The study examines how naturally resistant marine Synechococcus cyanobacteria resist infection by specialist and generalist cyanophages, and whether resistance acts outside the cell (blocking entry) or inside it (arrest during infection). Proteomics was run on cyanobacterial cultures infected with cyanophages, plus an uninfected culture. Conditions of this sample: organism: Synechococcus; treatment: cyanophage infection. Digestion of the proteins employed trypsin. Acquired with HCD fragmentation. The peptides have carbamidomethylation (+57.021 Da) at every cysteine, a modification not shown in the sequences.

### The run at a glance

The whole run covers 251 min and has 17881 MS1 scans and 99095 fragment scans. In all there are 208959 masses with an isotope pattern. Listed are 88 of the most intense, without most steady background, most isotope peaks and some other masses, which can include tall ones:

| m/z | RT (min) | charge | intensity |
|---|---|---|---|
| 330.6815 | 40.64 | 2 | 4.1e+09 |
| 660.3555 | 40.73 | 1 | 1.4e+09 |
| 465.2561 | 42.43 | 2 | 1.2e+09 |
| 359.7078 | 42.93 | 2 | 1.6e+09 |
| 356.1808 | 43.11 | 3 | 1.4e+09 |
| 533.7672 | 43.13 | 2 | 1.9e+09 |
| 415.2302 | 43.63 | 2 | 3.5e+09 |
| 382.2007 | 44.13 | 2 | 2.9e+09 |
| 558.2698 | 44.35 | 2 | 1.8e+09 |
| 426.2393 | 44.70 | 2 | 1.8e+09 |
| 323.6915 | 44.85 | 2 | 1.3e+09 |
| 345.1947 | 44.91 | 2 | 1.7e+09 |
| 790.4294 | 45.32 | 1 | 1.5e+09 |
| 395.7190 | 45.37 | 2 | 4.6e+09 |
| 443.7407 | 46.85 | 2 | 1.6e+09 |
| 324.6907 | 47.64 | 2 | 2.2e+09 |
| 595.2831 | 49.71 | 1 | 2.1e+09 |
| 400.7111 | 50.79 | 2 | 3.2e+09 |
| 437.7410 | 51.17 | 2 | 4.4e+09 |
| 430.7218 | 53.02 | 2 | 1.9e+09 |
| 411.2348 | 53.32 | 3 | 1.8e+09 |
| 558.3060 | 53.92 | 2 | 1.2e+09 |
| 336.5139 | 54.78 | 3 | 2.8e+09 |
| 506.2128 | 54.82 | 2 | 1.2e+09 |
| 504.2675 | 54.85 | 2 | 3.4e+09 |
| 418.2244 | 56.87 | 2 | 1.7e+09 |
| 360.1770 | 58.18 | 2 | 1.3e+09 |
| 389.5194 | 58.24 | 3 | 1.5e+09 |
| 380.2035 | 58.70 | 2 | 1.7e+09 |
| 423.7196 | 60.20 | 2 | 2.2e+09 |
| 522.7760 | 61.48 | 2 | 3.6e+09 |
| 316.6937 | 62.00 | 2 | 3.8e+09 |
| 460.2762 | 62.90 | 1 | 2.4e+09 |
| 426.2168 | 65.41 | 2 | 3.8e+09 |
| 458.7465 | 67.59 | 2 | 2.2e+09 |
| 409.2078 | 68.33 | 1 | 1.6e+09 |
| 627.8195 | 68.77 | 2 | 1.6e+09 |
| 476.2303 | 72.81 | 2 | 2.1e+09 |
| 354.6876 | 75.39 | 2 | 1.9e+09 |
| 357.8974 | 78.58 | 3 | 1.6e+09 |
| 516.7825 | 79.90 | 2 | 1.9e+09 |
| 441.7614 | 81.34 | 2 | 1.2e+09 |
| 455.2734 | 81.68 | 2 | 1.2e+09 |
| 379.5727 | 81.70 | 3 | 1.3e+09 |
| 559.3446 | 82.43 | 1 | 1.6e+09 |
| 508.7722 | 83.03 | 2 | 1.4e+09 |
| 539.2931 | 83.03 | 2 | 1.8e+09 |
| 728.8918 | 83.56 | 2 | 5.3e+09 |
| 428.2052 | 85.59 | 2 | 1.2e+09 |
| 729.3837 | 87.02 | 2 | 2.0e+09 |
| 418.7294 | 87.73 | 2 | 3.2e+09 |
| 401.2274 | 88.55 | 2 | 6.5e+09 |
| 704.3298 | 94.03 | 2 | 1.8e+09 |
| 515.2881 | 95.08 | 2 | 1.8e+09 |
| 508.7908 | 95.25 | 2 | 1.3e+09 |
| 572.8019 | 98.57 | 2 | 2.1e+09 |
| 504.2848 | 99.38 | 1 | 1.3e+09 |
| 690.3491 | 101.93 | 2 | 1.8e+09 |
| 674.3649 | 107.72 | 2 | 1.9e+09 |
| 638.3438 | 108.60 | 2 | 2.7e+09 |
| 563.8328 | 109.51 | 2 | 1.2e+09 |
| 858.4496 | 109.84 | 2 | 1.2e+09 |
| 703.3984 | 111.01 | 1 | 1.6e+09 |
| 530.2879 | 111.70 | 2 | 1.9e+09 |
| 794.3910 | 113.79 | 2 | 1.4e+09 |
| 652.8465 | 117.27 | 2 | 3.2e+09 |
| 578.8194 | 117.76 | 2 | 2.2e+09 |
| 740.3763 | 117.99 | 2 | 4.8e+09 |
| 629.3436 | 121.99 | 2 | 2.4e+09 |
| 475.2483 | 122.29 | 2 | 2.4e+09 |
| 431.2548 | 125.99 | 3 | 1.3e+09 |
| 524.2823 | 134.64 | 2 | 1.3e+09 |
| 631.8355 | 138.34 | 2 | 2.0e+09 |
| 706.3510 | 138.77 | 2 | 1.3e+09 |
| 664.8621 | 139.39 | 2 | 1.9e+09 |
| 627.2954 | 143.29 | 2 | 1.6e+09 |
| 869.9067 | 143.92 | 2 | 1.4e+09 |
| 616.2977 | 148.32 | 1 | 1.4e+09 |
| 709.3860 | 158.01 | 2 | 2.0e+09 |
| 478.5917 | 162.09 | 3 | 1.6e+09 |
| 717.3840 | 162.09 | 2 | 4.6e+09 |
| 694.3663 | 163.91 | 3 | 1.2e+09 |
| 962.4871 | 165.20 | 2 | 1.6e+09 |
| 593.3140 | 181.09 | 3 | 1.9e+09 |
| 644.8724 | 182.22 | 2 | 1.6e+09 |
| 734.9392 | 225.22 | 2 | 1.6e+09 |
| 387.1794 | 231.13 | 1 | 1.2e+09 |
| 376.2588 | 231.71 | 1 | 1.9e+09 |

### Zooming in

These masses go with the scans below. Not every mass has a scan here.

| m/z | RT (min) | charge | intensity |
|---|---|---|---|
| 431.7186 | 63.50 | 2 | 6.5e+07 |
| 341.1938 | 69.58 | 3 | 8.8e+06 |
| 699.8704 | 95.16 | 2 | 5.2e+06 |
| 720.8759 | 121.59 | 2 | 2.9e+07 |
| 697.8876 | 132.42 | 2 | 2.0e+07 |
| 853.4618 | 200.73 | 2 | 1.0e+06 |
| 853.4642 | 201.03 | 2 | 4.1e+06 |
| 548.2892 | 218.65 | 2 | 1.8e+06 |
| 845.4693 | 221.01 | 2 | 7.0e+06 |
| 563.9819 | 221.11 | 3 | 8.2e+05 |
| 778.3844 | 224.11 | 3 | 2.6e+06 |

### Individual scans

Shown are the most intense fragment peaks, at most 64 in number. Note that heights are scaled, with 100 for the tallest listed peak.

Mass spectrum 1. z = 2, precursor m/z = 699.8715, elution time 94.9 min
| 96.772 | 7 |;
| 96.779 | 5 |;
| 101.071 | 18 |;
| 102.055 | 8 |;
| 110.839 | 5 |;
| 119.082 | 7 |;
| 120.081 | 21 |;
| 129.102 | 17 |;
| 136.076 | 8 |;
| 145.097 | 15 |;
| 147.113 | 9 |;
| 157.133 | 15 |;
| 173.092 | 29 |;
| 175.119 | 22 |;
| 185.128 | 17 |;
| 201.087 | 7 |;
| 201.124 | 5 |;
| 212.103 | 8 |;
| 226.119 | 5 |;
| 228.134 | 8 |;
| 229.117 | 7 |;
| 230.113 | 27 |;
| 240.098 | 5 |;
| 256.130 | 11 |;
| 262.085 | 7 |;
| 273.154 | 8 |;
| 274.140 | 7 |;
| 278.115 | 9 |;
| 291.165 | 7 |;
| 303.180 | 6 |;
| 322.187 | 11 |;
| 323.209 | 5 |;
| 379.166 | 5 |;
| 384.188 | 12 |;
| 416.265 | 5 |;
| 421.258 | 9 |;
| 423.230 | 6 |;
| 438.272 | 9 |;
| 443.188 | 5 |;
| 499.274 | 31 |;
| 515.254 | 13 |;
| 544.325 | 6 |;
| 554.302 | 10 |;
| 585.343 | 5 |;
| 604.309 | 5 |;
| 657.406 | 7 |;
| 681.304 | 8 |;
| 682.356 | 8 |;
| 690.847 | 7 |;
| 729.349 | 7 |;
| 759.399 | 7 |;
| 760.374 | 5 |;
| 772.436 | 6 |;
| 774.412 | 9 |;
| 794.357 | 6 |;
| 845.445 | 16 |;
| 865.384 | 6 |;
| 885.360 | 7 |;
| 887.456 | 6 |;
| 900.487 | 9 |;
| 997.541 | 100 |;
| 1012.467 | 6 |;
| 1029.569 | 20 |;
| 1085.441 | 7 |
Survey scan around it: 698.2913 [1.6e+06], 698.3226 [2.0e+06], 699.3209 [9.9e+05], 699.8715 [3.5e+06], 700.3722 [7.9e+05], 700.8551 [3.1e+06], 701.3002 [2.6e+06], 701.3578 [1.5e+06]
Labelled peaks: y1 +R at 175.119 | y2 +Q at 303.180 | y3 +L at 416.265 | y4 +Q at 544.325 | y5 +L at 657.406 | y6 +D at 772.436 | y7 +Q at 900.487 | y8 +P at 997.541 | y8++ at 499.274 | b2 +TA at 173.092 | b3 +T at 274.140 | y9-H2O++ at 554.302 | b3-H2O at 256.130 | b4-H2O at 384.188 | a2 at 145.097 | Q immonium at 101.071
Peptide candidates:
1) TATQPQDLQLQR	0.99

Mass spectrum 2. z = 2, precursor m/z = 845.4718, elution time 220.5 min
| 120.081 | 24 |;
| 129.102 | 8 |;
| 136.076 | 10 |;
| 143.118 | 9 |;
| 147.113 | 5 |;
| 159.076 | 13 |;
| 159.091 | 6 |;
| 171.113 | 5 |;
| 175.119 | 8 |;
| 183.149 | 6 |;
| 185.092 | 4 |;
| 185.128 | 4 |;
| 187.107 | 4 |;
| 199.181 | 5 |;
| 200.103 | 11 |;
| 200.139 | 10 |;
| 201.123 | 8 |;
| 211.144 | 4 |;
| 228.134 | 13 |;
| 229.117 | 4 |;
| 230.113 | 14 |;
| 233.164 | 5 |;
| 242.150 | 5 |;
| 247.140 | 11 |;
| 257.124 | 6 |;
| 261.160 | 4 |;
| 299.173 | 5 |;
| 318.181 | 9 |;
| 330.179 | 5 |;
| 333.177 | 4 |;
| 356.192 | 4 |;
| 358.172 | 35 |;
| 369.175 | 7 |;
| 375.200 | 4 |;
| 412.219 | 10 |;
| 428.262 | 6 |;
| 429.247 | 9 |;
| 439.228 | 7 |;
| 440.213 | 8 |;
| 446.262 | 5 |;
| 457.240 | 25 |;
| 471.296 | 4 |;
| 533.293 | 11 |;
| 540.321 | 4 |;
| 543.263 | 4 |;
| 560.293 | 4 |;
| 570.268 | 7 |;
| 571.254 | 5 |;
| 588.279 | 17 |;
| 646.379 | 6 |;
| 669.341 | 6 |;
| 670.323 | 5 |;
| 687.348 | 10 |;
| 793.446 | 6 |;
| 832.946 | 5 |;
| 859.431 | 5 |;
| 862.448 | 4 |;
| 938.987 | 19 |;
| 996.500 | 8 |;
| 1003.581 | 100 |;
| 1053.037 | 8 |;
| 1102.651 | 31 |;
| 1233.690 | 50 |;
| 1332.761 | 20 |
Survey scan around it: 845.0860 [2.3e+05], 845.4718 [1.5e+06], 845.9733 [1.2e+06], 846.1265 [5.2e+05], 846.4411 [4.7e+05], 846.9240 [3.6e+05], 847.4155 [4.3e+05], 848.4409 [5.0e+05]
Labelled peaks: y1 +K at 147.113 | y3 +GE at 333.177 | y4 +I at 446.262 | y5 +S at 533.293 | y6 +L at 646.379 | y7 +F at 793.446 | y9 +PL at 1003.581 | y10 +V at 1102.651 | y11 +M at 1233.690 | y12 +V at 1332.761 | b2 +TG at 159.076 | b3 +A at 230.113 | b4 +Q at 358.172 | b5 +V at 457.240 | b6 +M at 588.279 | b7 +V at 687.348 | y1-H2O at 129.102 | b5-H2O at 439.228 | b5-NH3 at 440.213 | b6-H2O at 570.268 | b6-NH3 at 571.254 | b7-H2O at 669.341 | b7-NH3 at 670.323 | a4 at 330.179 | a5 at 429.247 | internal IG-CO at 143.118 | internal IG at 171.113 | internal PL-CO at 183.149 | internal AQ at 200.103 | internal QV-CO at 200.139 | internal LS at 201.123 | internal PL at 211.144 | internal QV at 228.134 | internal LF-CO at 233.164 | internal GAQ at 257.124 | internal LF at 261.160 | internal AQV at 299.173 | internal GAQV at 356.192 | internal PLFL at 471.296 | F immonium at 120.081
Peptide candidates:
1) TGAQVMVPLFLSIGEK	0.75
2) TGAQVMVPLFISIGEK	0.15

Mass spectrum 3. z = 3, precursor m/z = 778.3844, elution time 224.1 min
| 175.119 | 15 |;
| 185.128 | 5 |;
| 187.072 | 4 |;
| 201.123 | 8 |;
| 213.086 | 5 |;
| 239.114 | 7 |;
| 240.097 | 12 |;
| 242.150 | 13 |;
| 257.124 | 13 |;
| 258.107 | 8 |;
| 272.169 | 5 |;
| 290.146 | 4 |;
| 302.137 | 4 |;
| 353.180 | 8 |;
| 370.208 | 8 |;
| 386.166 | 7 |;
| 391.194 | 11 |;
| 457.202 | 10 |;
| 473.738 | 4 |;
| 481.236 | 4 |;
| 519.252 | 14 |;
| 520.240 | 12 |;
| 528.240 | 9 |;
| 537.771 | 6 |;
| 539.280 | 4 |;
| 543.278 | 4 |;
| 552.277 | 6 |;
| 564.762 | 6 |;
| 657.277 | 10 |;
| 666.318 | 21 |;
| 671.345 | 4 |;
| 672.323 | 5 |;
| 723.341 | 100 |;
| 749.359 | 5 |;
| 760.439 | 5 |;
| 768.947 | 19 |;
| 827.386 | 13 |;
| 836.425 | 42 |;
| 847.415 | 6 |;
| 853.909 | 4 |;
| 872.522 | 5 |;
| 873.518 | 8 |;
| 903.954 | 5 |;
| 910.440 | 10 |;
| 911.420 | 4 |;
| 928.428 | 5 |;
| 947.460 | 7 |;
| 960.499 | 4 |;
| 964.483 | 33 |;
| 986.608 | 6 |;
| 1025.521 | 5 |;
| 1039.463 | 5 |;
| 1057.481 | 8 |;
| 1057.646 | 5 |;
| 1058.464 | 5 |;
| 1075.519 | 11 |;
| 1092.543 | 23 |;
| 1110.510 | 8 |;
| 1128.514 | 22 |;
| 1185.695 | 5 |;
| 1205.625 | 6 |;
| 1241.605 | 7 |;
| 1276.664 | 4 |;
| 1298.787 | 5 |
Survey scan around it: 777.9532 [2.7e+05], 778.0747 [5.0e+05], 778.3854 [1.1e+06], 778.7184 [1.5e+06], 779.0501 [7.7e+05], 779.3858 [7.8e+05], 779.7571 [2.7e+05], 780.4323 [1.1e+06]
Labelled peaks: y1 +R at 175.119 | y2 +D at 290.146 | y3 +T at 391.194 | y4 +Q at 519.252 | y5 +F at 666.318 | y6 +G at 723.341 | y7 +L at 836.425 | y8 +Q at 964.483 | y9 +Q at 1092.543 | y10 +L at 1205.625 | y11 +A at 1276.664 | b3 +AGE at 258.107 | b4 +Q at 386.166 | b5 +A at 457.202 | b6 +A at 528.240 | b7 +E at 657.277 | b9 +GL at 827.386 | b10 +T at 928.428 | b11 +E at 1057.481 | b12 +A at 1128.514 | b13 +L at 1241.605 | y8-NH3 at 947.460 | y8-H2O++ at 473.738 | y9-NH3 at 1075.519 | y9-H2O++ at 537.771 | b3-H2O at 240.097 | b11-H2O at 1039.463 | b12-H2O at 1110.510 | internal AL at 185.128 | internal GE at 187.072 | internal LQ at 242.150 | internal QQ at 257.124 | internal TEA at 302.137 | internal LQQ at 370.208
Peptide candidates:
1) AGEQAAEGLTEALQQLGFQTDR	0.99

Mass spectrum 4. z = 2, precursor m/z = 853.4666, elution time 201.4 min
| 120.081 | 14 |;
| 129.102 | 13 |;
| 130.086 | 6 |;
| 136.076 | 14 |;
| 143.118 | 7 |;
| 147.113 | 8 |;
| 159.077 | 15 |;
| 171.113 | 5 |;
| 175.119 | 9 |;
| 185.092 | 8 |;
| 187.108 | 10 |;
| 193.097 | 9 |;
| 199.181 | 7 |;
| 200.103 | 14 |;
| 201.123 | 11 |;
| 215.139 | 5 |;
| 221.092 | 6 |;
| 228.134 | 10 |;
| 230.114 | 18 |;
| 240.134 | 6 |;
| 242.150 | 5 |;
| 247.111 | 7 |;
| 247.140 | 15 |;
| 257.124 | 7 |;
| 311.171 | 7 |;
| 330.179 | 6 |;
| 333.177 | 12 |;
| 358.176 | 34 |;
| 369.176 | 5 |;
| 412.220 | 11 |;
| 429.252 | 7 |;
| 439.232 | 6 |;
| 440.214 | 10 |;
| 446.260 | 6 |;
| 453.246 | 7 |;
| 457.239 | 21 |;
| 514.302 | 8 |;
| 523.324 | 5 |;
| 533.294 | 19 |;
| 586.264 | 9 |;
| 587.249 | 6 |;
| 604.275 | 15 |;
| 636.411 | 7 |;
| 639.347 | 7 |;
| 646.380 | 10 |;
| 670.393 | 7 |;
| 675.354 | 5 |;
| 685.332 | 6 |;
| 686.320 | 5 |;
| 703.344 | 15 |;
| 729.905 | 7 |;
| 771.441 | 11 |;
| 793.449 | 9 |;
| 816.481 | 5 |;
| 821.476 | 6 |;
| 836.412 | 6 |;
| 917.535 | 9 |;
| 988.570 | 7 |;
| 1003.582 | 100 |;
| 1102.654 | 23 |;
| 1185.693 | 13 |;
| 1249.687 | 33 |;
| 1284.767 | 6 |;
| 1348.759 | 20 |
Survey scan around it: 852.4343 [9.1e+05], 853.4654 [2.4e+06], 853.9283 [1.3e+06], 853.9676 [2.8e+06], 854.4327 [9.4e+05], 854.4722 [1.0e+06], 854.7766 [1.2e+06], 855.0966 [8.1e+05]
Labelled peaks: y1 +K at 147.113 | y3 +GE at 333.177 | y4 +I at 446.260 | y5 +S at 533.294 | y6 +L at 646.380 | y7 +F at 793.449 | y9 +PL at 1003.582 | y10 +V at 1102.654 | y11 +M(ox) at 1249.687 | y12 +V at 1348.759 | b2 +TG at 159.077 | b3 +A at 230.114 | b4 +Q at 358.176 | b5 +V at 457.239 | b6 +M(ox) at 604.275 | b7 +V at 703.344 | y1-H2O at 129.102 | y1-NH3 at 130.086 | y11-CH4SO at 1185.693 | y13-H2O++ at 729.905 | b5-H2O at 439.232 | b5-NH3 at 440.214 | b6-H2O at 586.264 | b6-NH3 at 587.249 | b7-CH4SO at 639.347 | b7-H2O at 685.332 | b7-NH3 at 686.320 | a4 at 330.179 | a7 at 675.354 | internal IG-CO at 143.118 | internal IG at 171.113 | internal AQ at 200.103 | internal LS at 201.123 | internal QV at 228.134 | internal VM(ox) at 247.111 | internal GAQ at 257.124 | F immonium at 120.081
Peptide candidates:
1) TGAQVM(ox)VPLFLSIGEK	0.85
2) TGAQVM(ox)VPLFISIGEK	0.15

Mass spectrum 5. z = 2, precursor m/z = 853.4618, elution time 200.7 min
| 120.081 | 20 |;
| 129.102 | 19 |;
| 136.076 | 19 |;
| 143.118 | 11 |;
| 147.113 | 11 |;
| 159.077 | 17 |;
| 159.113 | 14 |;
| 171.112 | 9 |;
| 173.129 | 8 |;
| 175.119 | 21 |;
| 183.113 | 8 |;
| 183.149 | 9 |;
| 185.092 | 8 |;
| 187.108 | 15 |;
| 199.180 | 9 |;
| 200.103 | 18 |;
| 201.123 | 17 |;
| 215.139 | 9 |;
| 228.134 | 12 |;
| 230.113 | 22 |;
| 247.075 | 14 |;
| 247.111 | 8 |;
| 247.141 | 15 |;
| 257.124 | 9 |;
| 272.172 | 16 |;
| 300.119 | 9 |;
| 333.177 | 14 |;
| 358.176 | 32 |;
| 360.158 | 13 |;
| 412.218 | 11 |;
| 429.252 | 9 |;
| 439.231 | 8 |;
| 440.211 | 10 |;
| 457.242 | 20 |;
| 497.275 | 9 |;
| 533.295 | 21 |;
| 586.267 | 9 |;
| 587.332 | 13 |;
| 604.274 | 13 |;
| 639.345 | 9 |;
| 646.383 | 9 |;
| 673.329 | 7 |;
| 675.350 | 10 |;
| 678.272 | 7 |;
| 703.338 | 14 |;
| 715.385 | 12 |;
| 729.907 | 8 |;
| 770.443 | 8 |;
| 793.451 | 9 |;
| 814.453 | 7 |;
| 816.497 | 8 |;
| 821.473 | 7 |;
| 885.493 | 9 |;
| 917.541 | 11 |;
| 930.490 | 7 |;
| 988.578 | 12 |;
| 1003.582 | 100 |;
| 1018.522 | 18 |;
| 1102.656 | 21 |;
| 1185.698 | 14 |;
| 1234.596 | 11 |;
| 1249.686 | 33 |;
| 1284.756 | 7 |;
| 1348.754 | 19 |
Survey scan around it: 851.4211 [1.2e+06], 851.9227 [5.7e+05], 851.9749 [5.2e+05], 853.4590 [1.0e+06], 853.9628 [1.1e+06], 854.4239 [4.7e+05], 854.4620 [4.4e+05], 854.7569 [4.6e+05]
Same precursor as scan 4. The peaks in common include scan 4's y3, y5, y6, y7, y9, y10, y11 and y12.
Labelled peaks: y1 +K at 147.113 | y3 +GE at 333.177 | y5 +SI at 533.295 | y6 +L at 646.383 | y7 +F at 793.451 | y9 +PL at 1003.582 | y10 +V at 1102.656 | y11 +M(ox) at 1249.686 | y12 +V at 1348.754 | b2 +TG at 159.077 | b3 +A at 230.113 | b4 +Q at 358.176 | b5 +V at 457.242 | b6 +M(ox) at 604.274 | b7 +V at 703.338 | y1-H2O at 129.102 | y12-CH4SO at 1284.756 | y13-H2O++ at 729.907 | b5-H2O at 439.231 | b5-NH3 at 440.211 | b6-H2O at 586.267 | b7-CH4SO at 639.345 | a7 at 675.350 | internal IG-CO at 143.118 | internal IG at 171.112 | internal LS-CO at 173.129 | internal LS-H2O at 183.113 | internal AQ at 200.103 | internal LS at 201.123 | internal QV at 228.134 | internal VM(ox) at 247.111 | internal GAQ at 257.124 | F immonium at 120.081
Peptide candidates:
1) TGAQVM(ox)VPLFLSIGEK	0.85
2) TGAQVM(ox)VPLFISIGEK	0.15

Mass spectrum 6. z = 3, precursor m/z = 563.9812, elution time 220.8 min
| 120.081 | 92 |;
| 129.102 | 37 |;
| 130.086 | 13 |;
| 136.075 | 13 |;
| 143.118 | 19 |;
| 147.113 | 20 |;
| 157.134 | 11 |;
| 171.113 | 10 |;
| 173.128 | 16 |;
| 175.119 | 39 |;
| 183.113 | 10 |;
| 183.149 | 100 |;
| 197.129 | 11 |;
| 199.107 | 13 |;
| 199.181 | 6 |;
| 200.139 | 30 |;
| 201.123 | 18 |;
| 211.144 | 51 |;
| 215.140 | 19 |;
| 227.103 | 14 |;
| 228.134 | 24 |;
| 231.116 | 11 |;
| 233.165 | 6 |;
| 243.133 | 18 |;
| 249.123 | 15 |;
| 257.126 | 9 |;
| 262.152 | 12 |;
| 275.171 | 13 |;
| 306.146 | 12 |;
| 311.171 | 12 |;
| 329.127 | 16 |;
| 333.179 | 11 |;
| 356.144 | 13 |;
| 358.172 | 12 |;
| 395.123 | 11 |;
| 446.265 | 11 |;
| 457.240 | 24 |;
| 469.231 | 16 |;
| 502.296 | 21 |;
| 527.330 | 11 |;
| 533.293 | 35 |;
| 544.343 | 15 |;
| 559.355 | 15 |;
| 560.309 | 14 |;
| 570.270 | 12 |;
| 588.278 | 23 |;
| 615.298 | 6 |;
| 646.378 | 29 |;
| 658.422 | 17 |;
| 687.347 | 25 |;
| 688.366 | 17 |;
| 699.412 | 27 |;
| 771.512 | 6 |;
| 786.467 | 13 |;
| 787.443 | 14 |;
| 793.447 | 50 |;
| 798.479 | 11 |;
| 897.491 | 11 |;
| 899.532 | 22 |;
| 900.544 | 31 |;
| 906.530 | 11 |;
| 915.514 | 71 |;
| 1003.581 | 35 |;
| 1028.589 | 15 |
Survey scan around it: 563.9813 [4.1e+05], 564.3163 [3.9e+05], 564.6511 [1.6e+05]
Against scan 5, this peptide measures about 15.99 Da lighter. The peaks in common include that scan's b4, b5, y1, y3, y5, y6, y7 and y9. Shifted by that mass: that scan's b6 to 588.278, b7 to 687.347.
Labelled peaks: y1 +K at 147.113 | y3 +GE at 333.179 | y4 +I at 446.265 | y5 +S at 533.293 | y6 +L at 646.378 | y7 +F at 793.447 | y8 +L at 906.530 | y9 +P at 1003.581 | y9++ at 502.296 | b4 at 358.172 | b5 +V at 457.240 | b6 +M at 588.278 | b7 +V at 687.347 | b9 +PL at 897.491 | y1-H2O at 129.102 | y1-NH3 at 130.086 | b6-H2O at 570.270 | internal GAQ at 257.126 | F immonium at 120.081
Peptide candidates:
1) TGAQVMVPLFLSIGEK	0.85
2) TGAQVMVPLFISIGEK	0.15

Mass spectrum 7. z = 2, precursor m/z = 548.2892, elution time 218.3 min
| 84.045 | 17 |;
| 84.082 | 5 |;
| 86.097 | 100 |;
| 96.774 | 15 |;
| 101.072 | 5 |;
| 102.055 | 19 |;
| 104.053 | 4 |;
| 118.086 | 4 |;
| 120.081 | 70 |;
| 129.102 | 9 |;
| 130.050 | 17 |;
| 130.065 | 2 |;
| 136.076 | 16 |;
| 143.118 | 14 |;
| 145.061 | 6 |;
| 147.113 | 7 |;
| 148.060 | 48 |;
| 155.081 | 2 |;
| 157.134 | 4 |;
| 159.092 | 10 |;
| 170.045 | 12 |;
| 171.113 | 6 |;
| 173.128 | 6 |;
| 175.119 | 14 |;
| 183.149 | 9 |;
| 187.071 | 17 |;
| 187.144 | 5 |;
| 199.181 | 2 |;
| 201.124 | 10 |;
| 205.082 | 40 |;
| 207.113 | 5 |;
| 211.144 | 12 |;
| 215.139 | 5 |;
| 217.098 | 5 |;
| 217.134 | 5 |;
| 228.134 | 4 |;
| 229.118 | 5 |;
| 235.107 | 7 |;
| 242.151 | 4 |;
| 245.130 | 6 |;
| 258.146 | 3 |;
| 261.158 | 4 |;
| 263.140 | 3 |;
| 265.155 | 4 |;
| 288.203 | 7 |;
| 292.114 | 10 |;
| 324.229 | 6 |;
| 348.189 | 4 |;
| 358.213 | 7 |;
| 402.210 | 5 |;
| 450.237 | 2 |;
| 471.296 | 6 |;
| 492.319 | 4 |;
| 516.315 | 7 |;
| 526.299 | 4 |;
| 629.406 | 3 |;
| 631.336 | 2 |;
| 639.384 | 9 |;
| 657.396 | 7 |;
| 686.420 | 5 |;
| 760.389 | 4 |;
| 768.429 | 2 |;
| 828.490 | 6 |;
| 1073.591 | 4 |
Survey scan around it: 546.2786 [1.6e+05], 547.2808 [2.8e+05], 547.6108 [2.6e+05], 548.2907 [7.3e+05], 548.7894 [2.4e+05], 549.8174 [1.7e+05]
Labelled peaks: y1 +E at 148.060 | y2 +G at 205.082 | y3 +S at 292.114 | b2 +FP at 245.130 | b3 +I at 358.213 | b4 +I at 471.296 | b6 +SV at 657.396 | y1-H2O at 130.050 | y2-H2O at 187.071 | b6-H2O at 639.384 | a2 at 217.134 | a6 at 629.406 | internal SG at 145.061 | internal IS-CO at 173.128 | internal PI-CO at 183.149 | internal IS at 201.124 | internal FS-CO at 207.113 | internal PI at 211.144 | internal FS-H2O at 217.098 | internal FS at 235.107 | internal PII at 324.229 | E-H2O immonium at 84.045 | L/I immonium at 86.097 | E immonium at 102.055 | F immonium at 120.081
Peptide candidates:
1) FPIISVFSGE	0.99

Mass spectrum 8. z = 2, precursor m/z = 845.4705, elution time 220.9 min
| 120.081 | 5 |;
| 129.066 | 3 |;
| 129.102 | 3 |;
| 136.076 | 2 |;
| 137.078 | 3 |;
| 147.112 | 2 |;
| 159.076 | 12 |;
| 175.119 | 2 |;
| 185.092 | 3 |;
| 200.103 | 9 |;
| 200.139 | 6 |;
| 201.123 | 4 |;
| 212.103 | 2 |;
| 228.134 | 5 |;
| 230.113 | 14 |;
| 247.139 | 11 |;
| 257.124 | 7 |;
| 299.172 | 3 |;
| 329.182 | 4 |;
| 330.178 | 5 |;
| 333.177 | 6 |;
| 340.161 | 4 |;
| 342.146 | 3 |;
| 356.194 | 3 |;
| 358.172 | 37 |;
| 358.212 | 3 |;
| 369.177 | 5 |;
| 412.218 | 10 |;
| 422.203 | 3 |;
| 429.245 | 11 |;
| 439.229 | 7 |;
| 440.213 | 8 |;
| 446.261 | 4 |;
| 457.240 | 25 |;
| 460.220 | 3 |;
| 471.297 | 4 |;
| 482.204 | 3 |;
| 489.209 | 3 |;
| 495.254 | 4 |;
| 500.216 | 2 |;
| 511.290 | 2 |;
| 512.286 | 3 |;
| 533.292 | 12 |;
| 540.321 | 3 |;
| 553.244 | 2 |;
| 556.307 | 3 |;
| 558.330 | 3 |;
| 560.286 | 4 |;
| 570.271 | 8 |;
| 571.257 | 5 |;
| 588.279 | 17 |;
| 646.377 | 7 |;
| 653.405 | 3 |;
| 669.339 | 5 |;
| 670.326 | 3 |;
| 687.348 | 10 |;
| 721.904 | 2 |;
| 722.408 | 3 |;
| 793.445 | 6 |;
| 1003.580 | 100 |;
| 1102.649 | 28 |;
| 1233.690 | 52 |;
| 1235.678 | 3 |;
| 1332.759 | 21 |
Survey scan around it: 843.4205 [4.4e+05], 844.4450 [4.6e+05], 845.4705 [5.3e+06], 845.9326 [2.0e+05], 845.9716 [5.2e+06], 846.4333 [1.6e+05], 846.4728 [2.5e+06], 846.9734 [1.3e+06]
The same neutral mass as scan 6, at another charge and at about the same time. Shared peaks include scan 6's b7, y1, y3, y4, y5, y6, y7 and y9.
Labelled peaks: y1 +K at 147.112 | y3 +GE at 333.177 | y4 +I at 446.261 | y5 +S at 533.292 | y6 +L at 646.377 | y7 +F at 793.445 | y9 +PL at 1003.580 | y10 +V at 1102.649 | y11 +M at 1233.690 | y12 +V at 1332.759 | b2 +TG at 159.076 | b3 +A at 230.113 | b4 +Q at 358.172 | b5 +V at 457.240 | b6 +M at 588.279 | b7 +V at 687.348 | y1-H2O at 129.102 | y13-H2O++ at 721.904 | b3-H2O at 212.103 | b4-H2O at 340.161 | b5-H2O at 439.229 | b5-NH3 at 440.213 | b6-H2O at 570.271 | b6-NH3 at 571.257 | b7-H2O at 669.339 | b7-NH3 at 670.326 | a4 at 330.178 | a5 at 429.245 | a6 at 560.286 | internal GA at 129.066 | internal AQ at 200.103 | internal QV-CO at 200.139 | internal LS at 201.123 | internal QV at 228.134 | internal GAQ at 257.124 | internal AQV at 299.172 | internal GAQV at 356.194 | internal PLF at 358.212 | internal PLFL at 471.297 | internal PLFLS at 558.330 | F immonium at 120.081 | y13-H2O++ iso1 at 722.408
Peptide candidates:
1) TGAQVMVPLFLSIGEK	0.75
2) TGAQVMVPLFISIGEK	0.15

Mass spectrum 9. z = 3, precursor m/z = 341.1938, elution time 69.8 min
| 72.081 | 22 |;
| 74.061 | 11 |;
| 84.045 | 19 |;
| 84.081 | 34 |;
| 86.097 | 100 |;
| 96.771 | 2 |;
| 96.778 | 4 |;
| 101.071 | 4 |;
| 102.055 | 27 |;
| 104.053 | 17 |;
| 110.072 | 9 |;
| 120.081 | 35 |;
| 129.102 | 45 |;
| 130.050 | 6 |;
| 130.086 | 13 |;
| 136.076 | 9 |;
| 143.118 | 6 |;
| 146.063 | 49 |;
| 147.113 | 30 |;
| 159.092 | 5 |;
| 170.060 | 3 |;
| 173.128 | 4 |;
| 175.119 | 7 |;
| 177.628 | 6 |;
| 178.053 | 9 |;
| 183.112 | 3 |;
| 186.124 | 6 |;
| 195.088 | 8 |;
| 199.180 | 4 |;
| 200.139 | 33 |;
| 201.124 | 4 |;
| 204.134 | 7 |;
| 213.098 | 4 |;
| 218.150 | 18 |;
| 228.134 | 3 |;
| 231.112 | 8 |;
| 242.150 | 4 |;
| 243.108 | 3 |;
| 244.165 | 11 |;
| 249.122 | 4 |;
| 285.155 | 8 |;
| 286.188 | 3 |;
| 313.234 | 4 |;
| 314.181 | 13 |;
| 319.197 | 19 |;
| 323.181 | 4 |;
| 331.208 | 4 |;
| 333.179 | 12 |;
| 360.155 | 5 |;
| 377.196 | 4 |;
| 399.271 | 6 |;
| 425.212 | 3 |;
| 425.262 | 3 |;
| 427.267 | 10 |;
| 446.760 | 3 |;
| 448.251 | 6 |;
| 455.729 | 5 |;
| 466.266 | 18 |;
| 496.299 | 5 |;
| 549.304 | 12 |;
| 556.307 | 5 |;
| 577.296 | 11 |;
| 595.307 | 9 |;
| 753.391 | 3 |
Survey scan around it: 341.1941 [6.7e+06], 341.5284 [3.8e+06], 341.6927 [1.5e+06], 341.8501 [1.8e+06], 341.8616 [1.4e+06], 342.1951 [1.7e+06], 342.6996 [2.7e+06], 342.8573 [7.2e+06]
Labelled peaks: y1 +K at 147.113 | y1++ at 74.061 | y2 +A at 218.150 | y3 +T at 319.197 | y4 +F at 466.266 | y5 +E at 595.307 | b2 +GK at 186.124 | b4 +GA at 314.181 | b5 +I at 427.267 | b6 +E at 556.307 | y1-H2O at 129.102 | y1-NH3 at 130.086 | y2-H2O at 200.139 | y2-NH3 at 201.124 | y4-H2O at 448.251 | y5-H2O at 577.296 | a4 at 286.188 | a5 at 399.271 | internal GAI at 242.150 | E-H2O immonium at 84.045 | K-NH3 immonium at 84.081 | L/I immonium at 86.097 | E immonium at 102.055 | F immonium at 120.081
Peptide candidates:
1) GKGAIEFTAK	0.99

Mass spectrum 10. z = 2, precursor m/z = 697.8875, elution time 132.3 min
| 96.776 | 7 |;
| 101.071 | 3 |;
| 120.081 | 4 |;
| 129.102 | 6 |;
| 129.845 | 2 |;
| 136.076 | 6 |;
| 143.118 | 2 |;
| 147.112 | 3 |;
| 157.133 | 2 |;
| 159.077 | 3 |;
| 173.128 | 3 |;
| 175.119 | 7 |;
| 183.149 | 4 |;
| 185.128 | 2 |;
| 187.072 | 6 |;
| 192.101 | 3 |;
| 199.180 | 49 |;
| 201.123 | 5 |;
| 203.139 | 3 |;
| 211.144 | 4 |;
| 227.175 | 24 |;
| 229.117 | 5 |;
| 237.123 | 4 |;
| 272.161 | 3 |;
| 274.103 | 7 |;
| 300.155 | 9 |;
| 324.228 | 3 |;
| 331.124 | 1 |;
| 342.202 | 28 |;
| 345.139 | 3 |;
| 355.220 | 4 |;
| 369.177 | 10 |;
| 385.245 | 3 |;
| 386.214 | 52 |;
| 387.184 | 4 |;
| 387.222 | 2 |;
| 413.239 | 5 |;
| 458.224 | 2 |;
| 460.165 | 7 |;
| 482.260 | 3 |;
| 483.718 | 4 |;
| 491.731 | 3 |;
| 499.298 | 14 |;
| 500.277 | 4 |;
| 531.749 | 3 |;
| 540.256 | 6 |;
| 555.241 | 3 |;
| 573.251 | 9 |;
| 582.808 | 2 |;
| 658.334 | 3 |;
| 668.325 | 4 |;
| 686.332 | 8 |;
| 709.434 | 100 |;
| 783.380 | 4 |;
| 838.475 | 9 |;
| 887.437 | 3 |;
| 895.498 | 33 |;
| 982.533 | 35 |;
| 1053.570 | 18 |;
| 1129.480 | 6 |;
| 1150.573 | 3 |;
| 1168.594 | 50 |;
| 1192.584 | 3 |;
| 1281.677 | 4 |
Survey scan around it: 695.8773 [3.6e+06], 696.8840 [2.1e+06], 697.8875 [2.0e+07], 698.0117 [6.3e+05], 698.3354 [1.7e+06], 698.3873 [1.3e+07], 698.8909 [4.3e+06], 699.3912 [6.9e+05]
Labelled peaks: y1 +R at 175.119 | y3 +PN at 386.214 | y4 +L at 499.298 | y6 +PI at 709.434 | y6++ at 355.220 | y7 +E at 838.475 | y8 +G at 895.498 | y9 +S at 982.533 | y10 +A at 1053.570 | y11 +D at 1168.594 | y12 +L at 1281.677 | b2 +IL at 227.175 | b3 +D at 342.202 | b4 +A at 413.239 | b7 +SGE at 686.332 | b8 +P at 783.380 | y11-H2O at 1150.573 | b5-H2O at 482.260 | b7-H2O at 668.325 | a2 at 199.180 | a4 at 385.245 | internal AS at 159.077 | internal PI-CO at 183.149 | internal DA at 187.072 | internal LD-CO at 201.123 | internal PI at 211.144 | internal LD at 229.117 | internal DAS at 274.103 | internal LDA at 300.155 | internal PIL at 324.228 | internal DASG at 331.124 | internal ASGE at 345.139 | internal LDAS at 387.184
Peptide candidates:
1) ILDASGEPILPNR	0.99

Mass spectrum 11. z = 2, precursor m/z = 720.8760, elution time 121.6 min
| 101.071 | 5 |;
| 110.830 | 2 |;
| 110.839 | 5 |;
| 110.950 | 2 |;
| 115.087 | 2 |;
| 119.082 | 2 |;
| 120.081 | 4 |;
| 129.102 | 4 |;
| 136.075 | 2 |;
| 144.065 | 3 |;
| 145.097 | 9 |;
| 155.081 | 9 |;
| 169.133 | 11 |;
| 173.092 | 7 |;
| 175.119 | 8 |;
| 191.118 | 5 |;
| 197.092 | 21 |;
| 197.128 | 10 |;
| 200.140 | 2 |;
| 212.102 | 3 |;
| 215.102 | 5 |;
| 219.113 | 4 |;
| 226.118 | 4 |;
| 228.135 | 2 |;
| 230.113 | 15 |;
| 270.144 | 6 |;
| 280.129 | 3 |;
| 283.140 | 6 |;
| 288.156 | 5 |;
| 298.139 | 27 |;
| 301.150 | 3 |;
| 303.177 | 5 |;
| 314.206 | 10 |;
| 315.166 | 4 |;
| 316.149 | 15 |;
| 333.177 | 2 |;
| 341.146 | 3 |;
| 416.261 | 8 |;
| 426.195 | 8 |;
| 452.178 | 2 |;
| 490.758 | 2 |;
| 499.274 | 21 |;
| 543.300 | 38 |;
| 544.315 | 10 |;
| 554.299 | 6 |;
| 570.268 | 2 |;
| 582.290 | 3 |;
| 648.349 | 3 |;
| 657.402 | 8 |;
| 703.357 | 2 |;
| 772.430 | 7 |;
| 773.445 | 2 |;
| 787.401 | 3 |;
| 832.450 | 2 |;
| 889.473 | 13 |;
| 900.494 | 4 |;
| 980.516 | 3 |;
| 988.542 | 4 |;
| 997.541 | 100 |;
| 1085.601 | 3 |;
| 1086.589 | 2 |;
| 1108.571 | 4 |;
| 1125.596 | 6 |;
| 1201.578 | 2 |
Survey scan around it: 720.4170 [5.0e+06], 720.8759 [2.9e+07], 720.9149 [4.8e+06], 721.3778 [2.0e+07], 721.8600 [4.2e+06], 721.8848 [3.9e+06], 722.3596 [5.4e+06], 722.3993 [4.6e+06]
Relative to scan 1, this peptide measures about 42.01 Da heavier. The peaks in common include scan 1's y2, y3, y4, y5, y6, y7, y8 and y8++. Moved by the same mass: scan 1's b2 to 215.102, b3 to 316.149.
Labelled peaks: y1 +R at 175.119 | y2 +Q at 303.177 | y3 +L at 416.261 | y4 +Q at 544.315 | y5 +L at 657.402 | y6 +D at 772.430 | y7 +Q at 900.494 | y8 +P at 997.541 | y8++ at 499.274 | y9 +Q at 1125.596 | b1 +(ac)-T at 144.065 | b2 +A at 215.102 | b3 +T at 316.149 | y8-NH3 at 980.516 | y8-NH3++ at 490.758 | y9-NH3 at 1108.571 | y9-H2O++ at 554.299 | b2-H2O at 197.092 | b3-H2O at 298.139 | b4-H2O at 426.195 | a3 at 288.156 | internal AT-CO at 145.097 | internal AT-H2O at 155.081 | internal AT at 173.092 | internal TQ-H2O at 212.102 | internal QP at 226.118 | internal TQ at 230.113 | internal ATQ-H2O at 283.140 | internal ATQ at 301.150 | internal PQD at 341.146 | internal PQDLQ at 582.290 | Q immonium at 101.071
Peptide candidates:
1) (ac)-TATQPQDLQLQR	0.99

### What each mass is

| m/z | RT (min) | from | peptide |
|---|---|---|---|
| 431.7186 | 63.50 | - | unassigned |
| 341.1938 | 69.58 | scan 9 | GKGAIEFTAK |
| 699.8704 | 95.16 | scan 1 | TATQPQDLQLQR |
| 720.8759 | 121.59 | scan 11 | (ac)-TATQPQDLQLQR |
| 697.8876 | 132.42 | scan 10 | ILDASGEPILPNR |
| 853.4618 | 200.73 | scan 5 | TGAQVM(ox)VPLFLSIGEK |
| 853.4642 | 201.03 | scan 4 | TGAQVM(ox)VPLFLSIGEK |
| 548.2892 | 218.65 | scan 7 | FPIISVFSGE |
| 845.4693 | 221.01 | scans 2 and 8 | TGAQVMVPLFLSIGEK (I or L uncertain) |
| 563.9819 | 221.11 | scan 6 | TGAQVMVPLFLSIGEK |
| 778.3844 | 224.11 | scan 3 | AGEQAAEGLTEALQQLGFQTDR |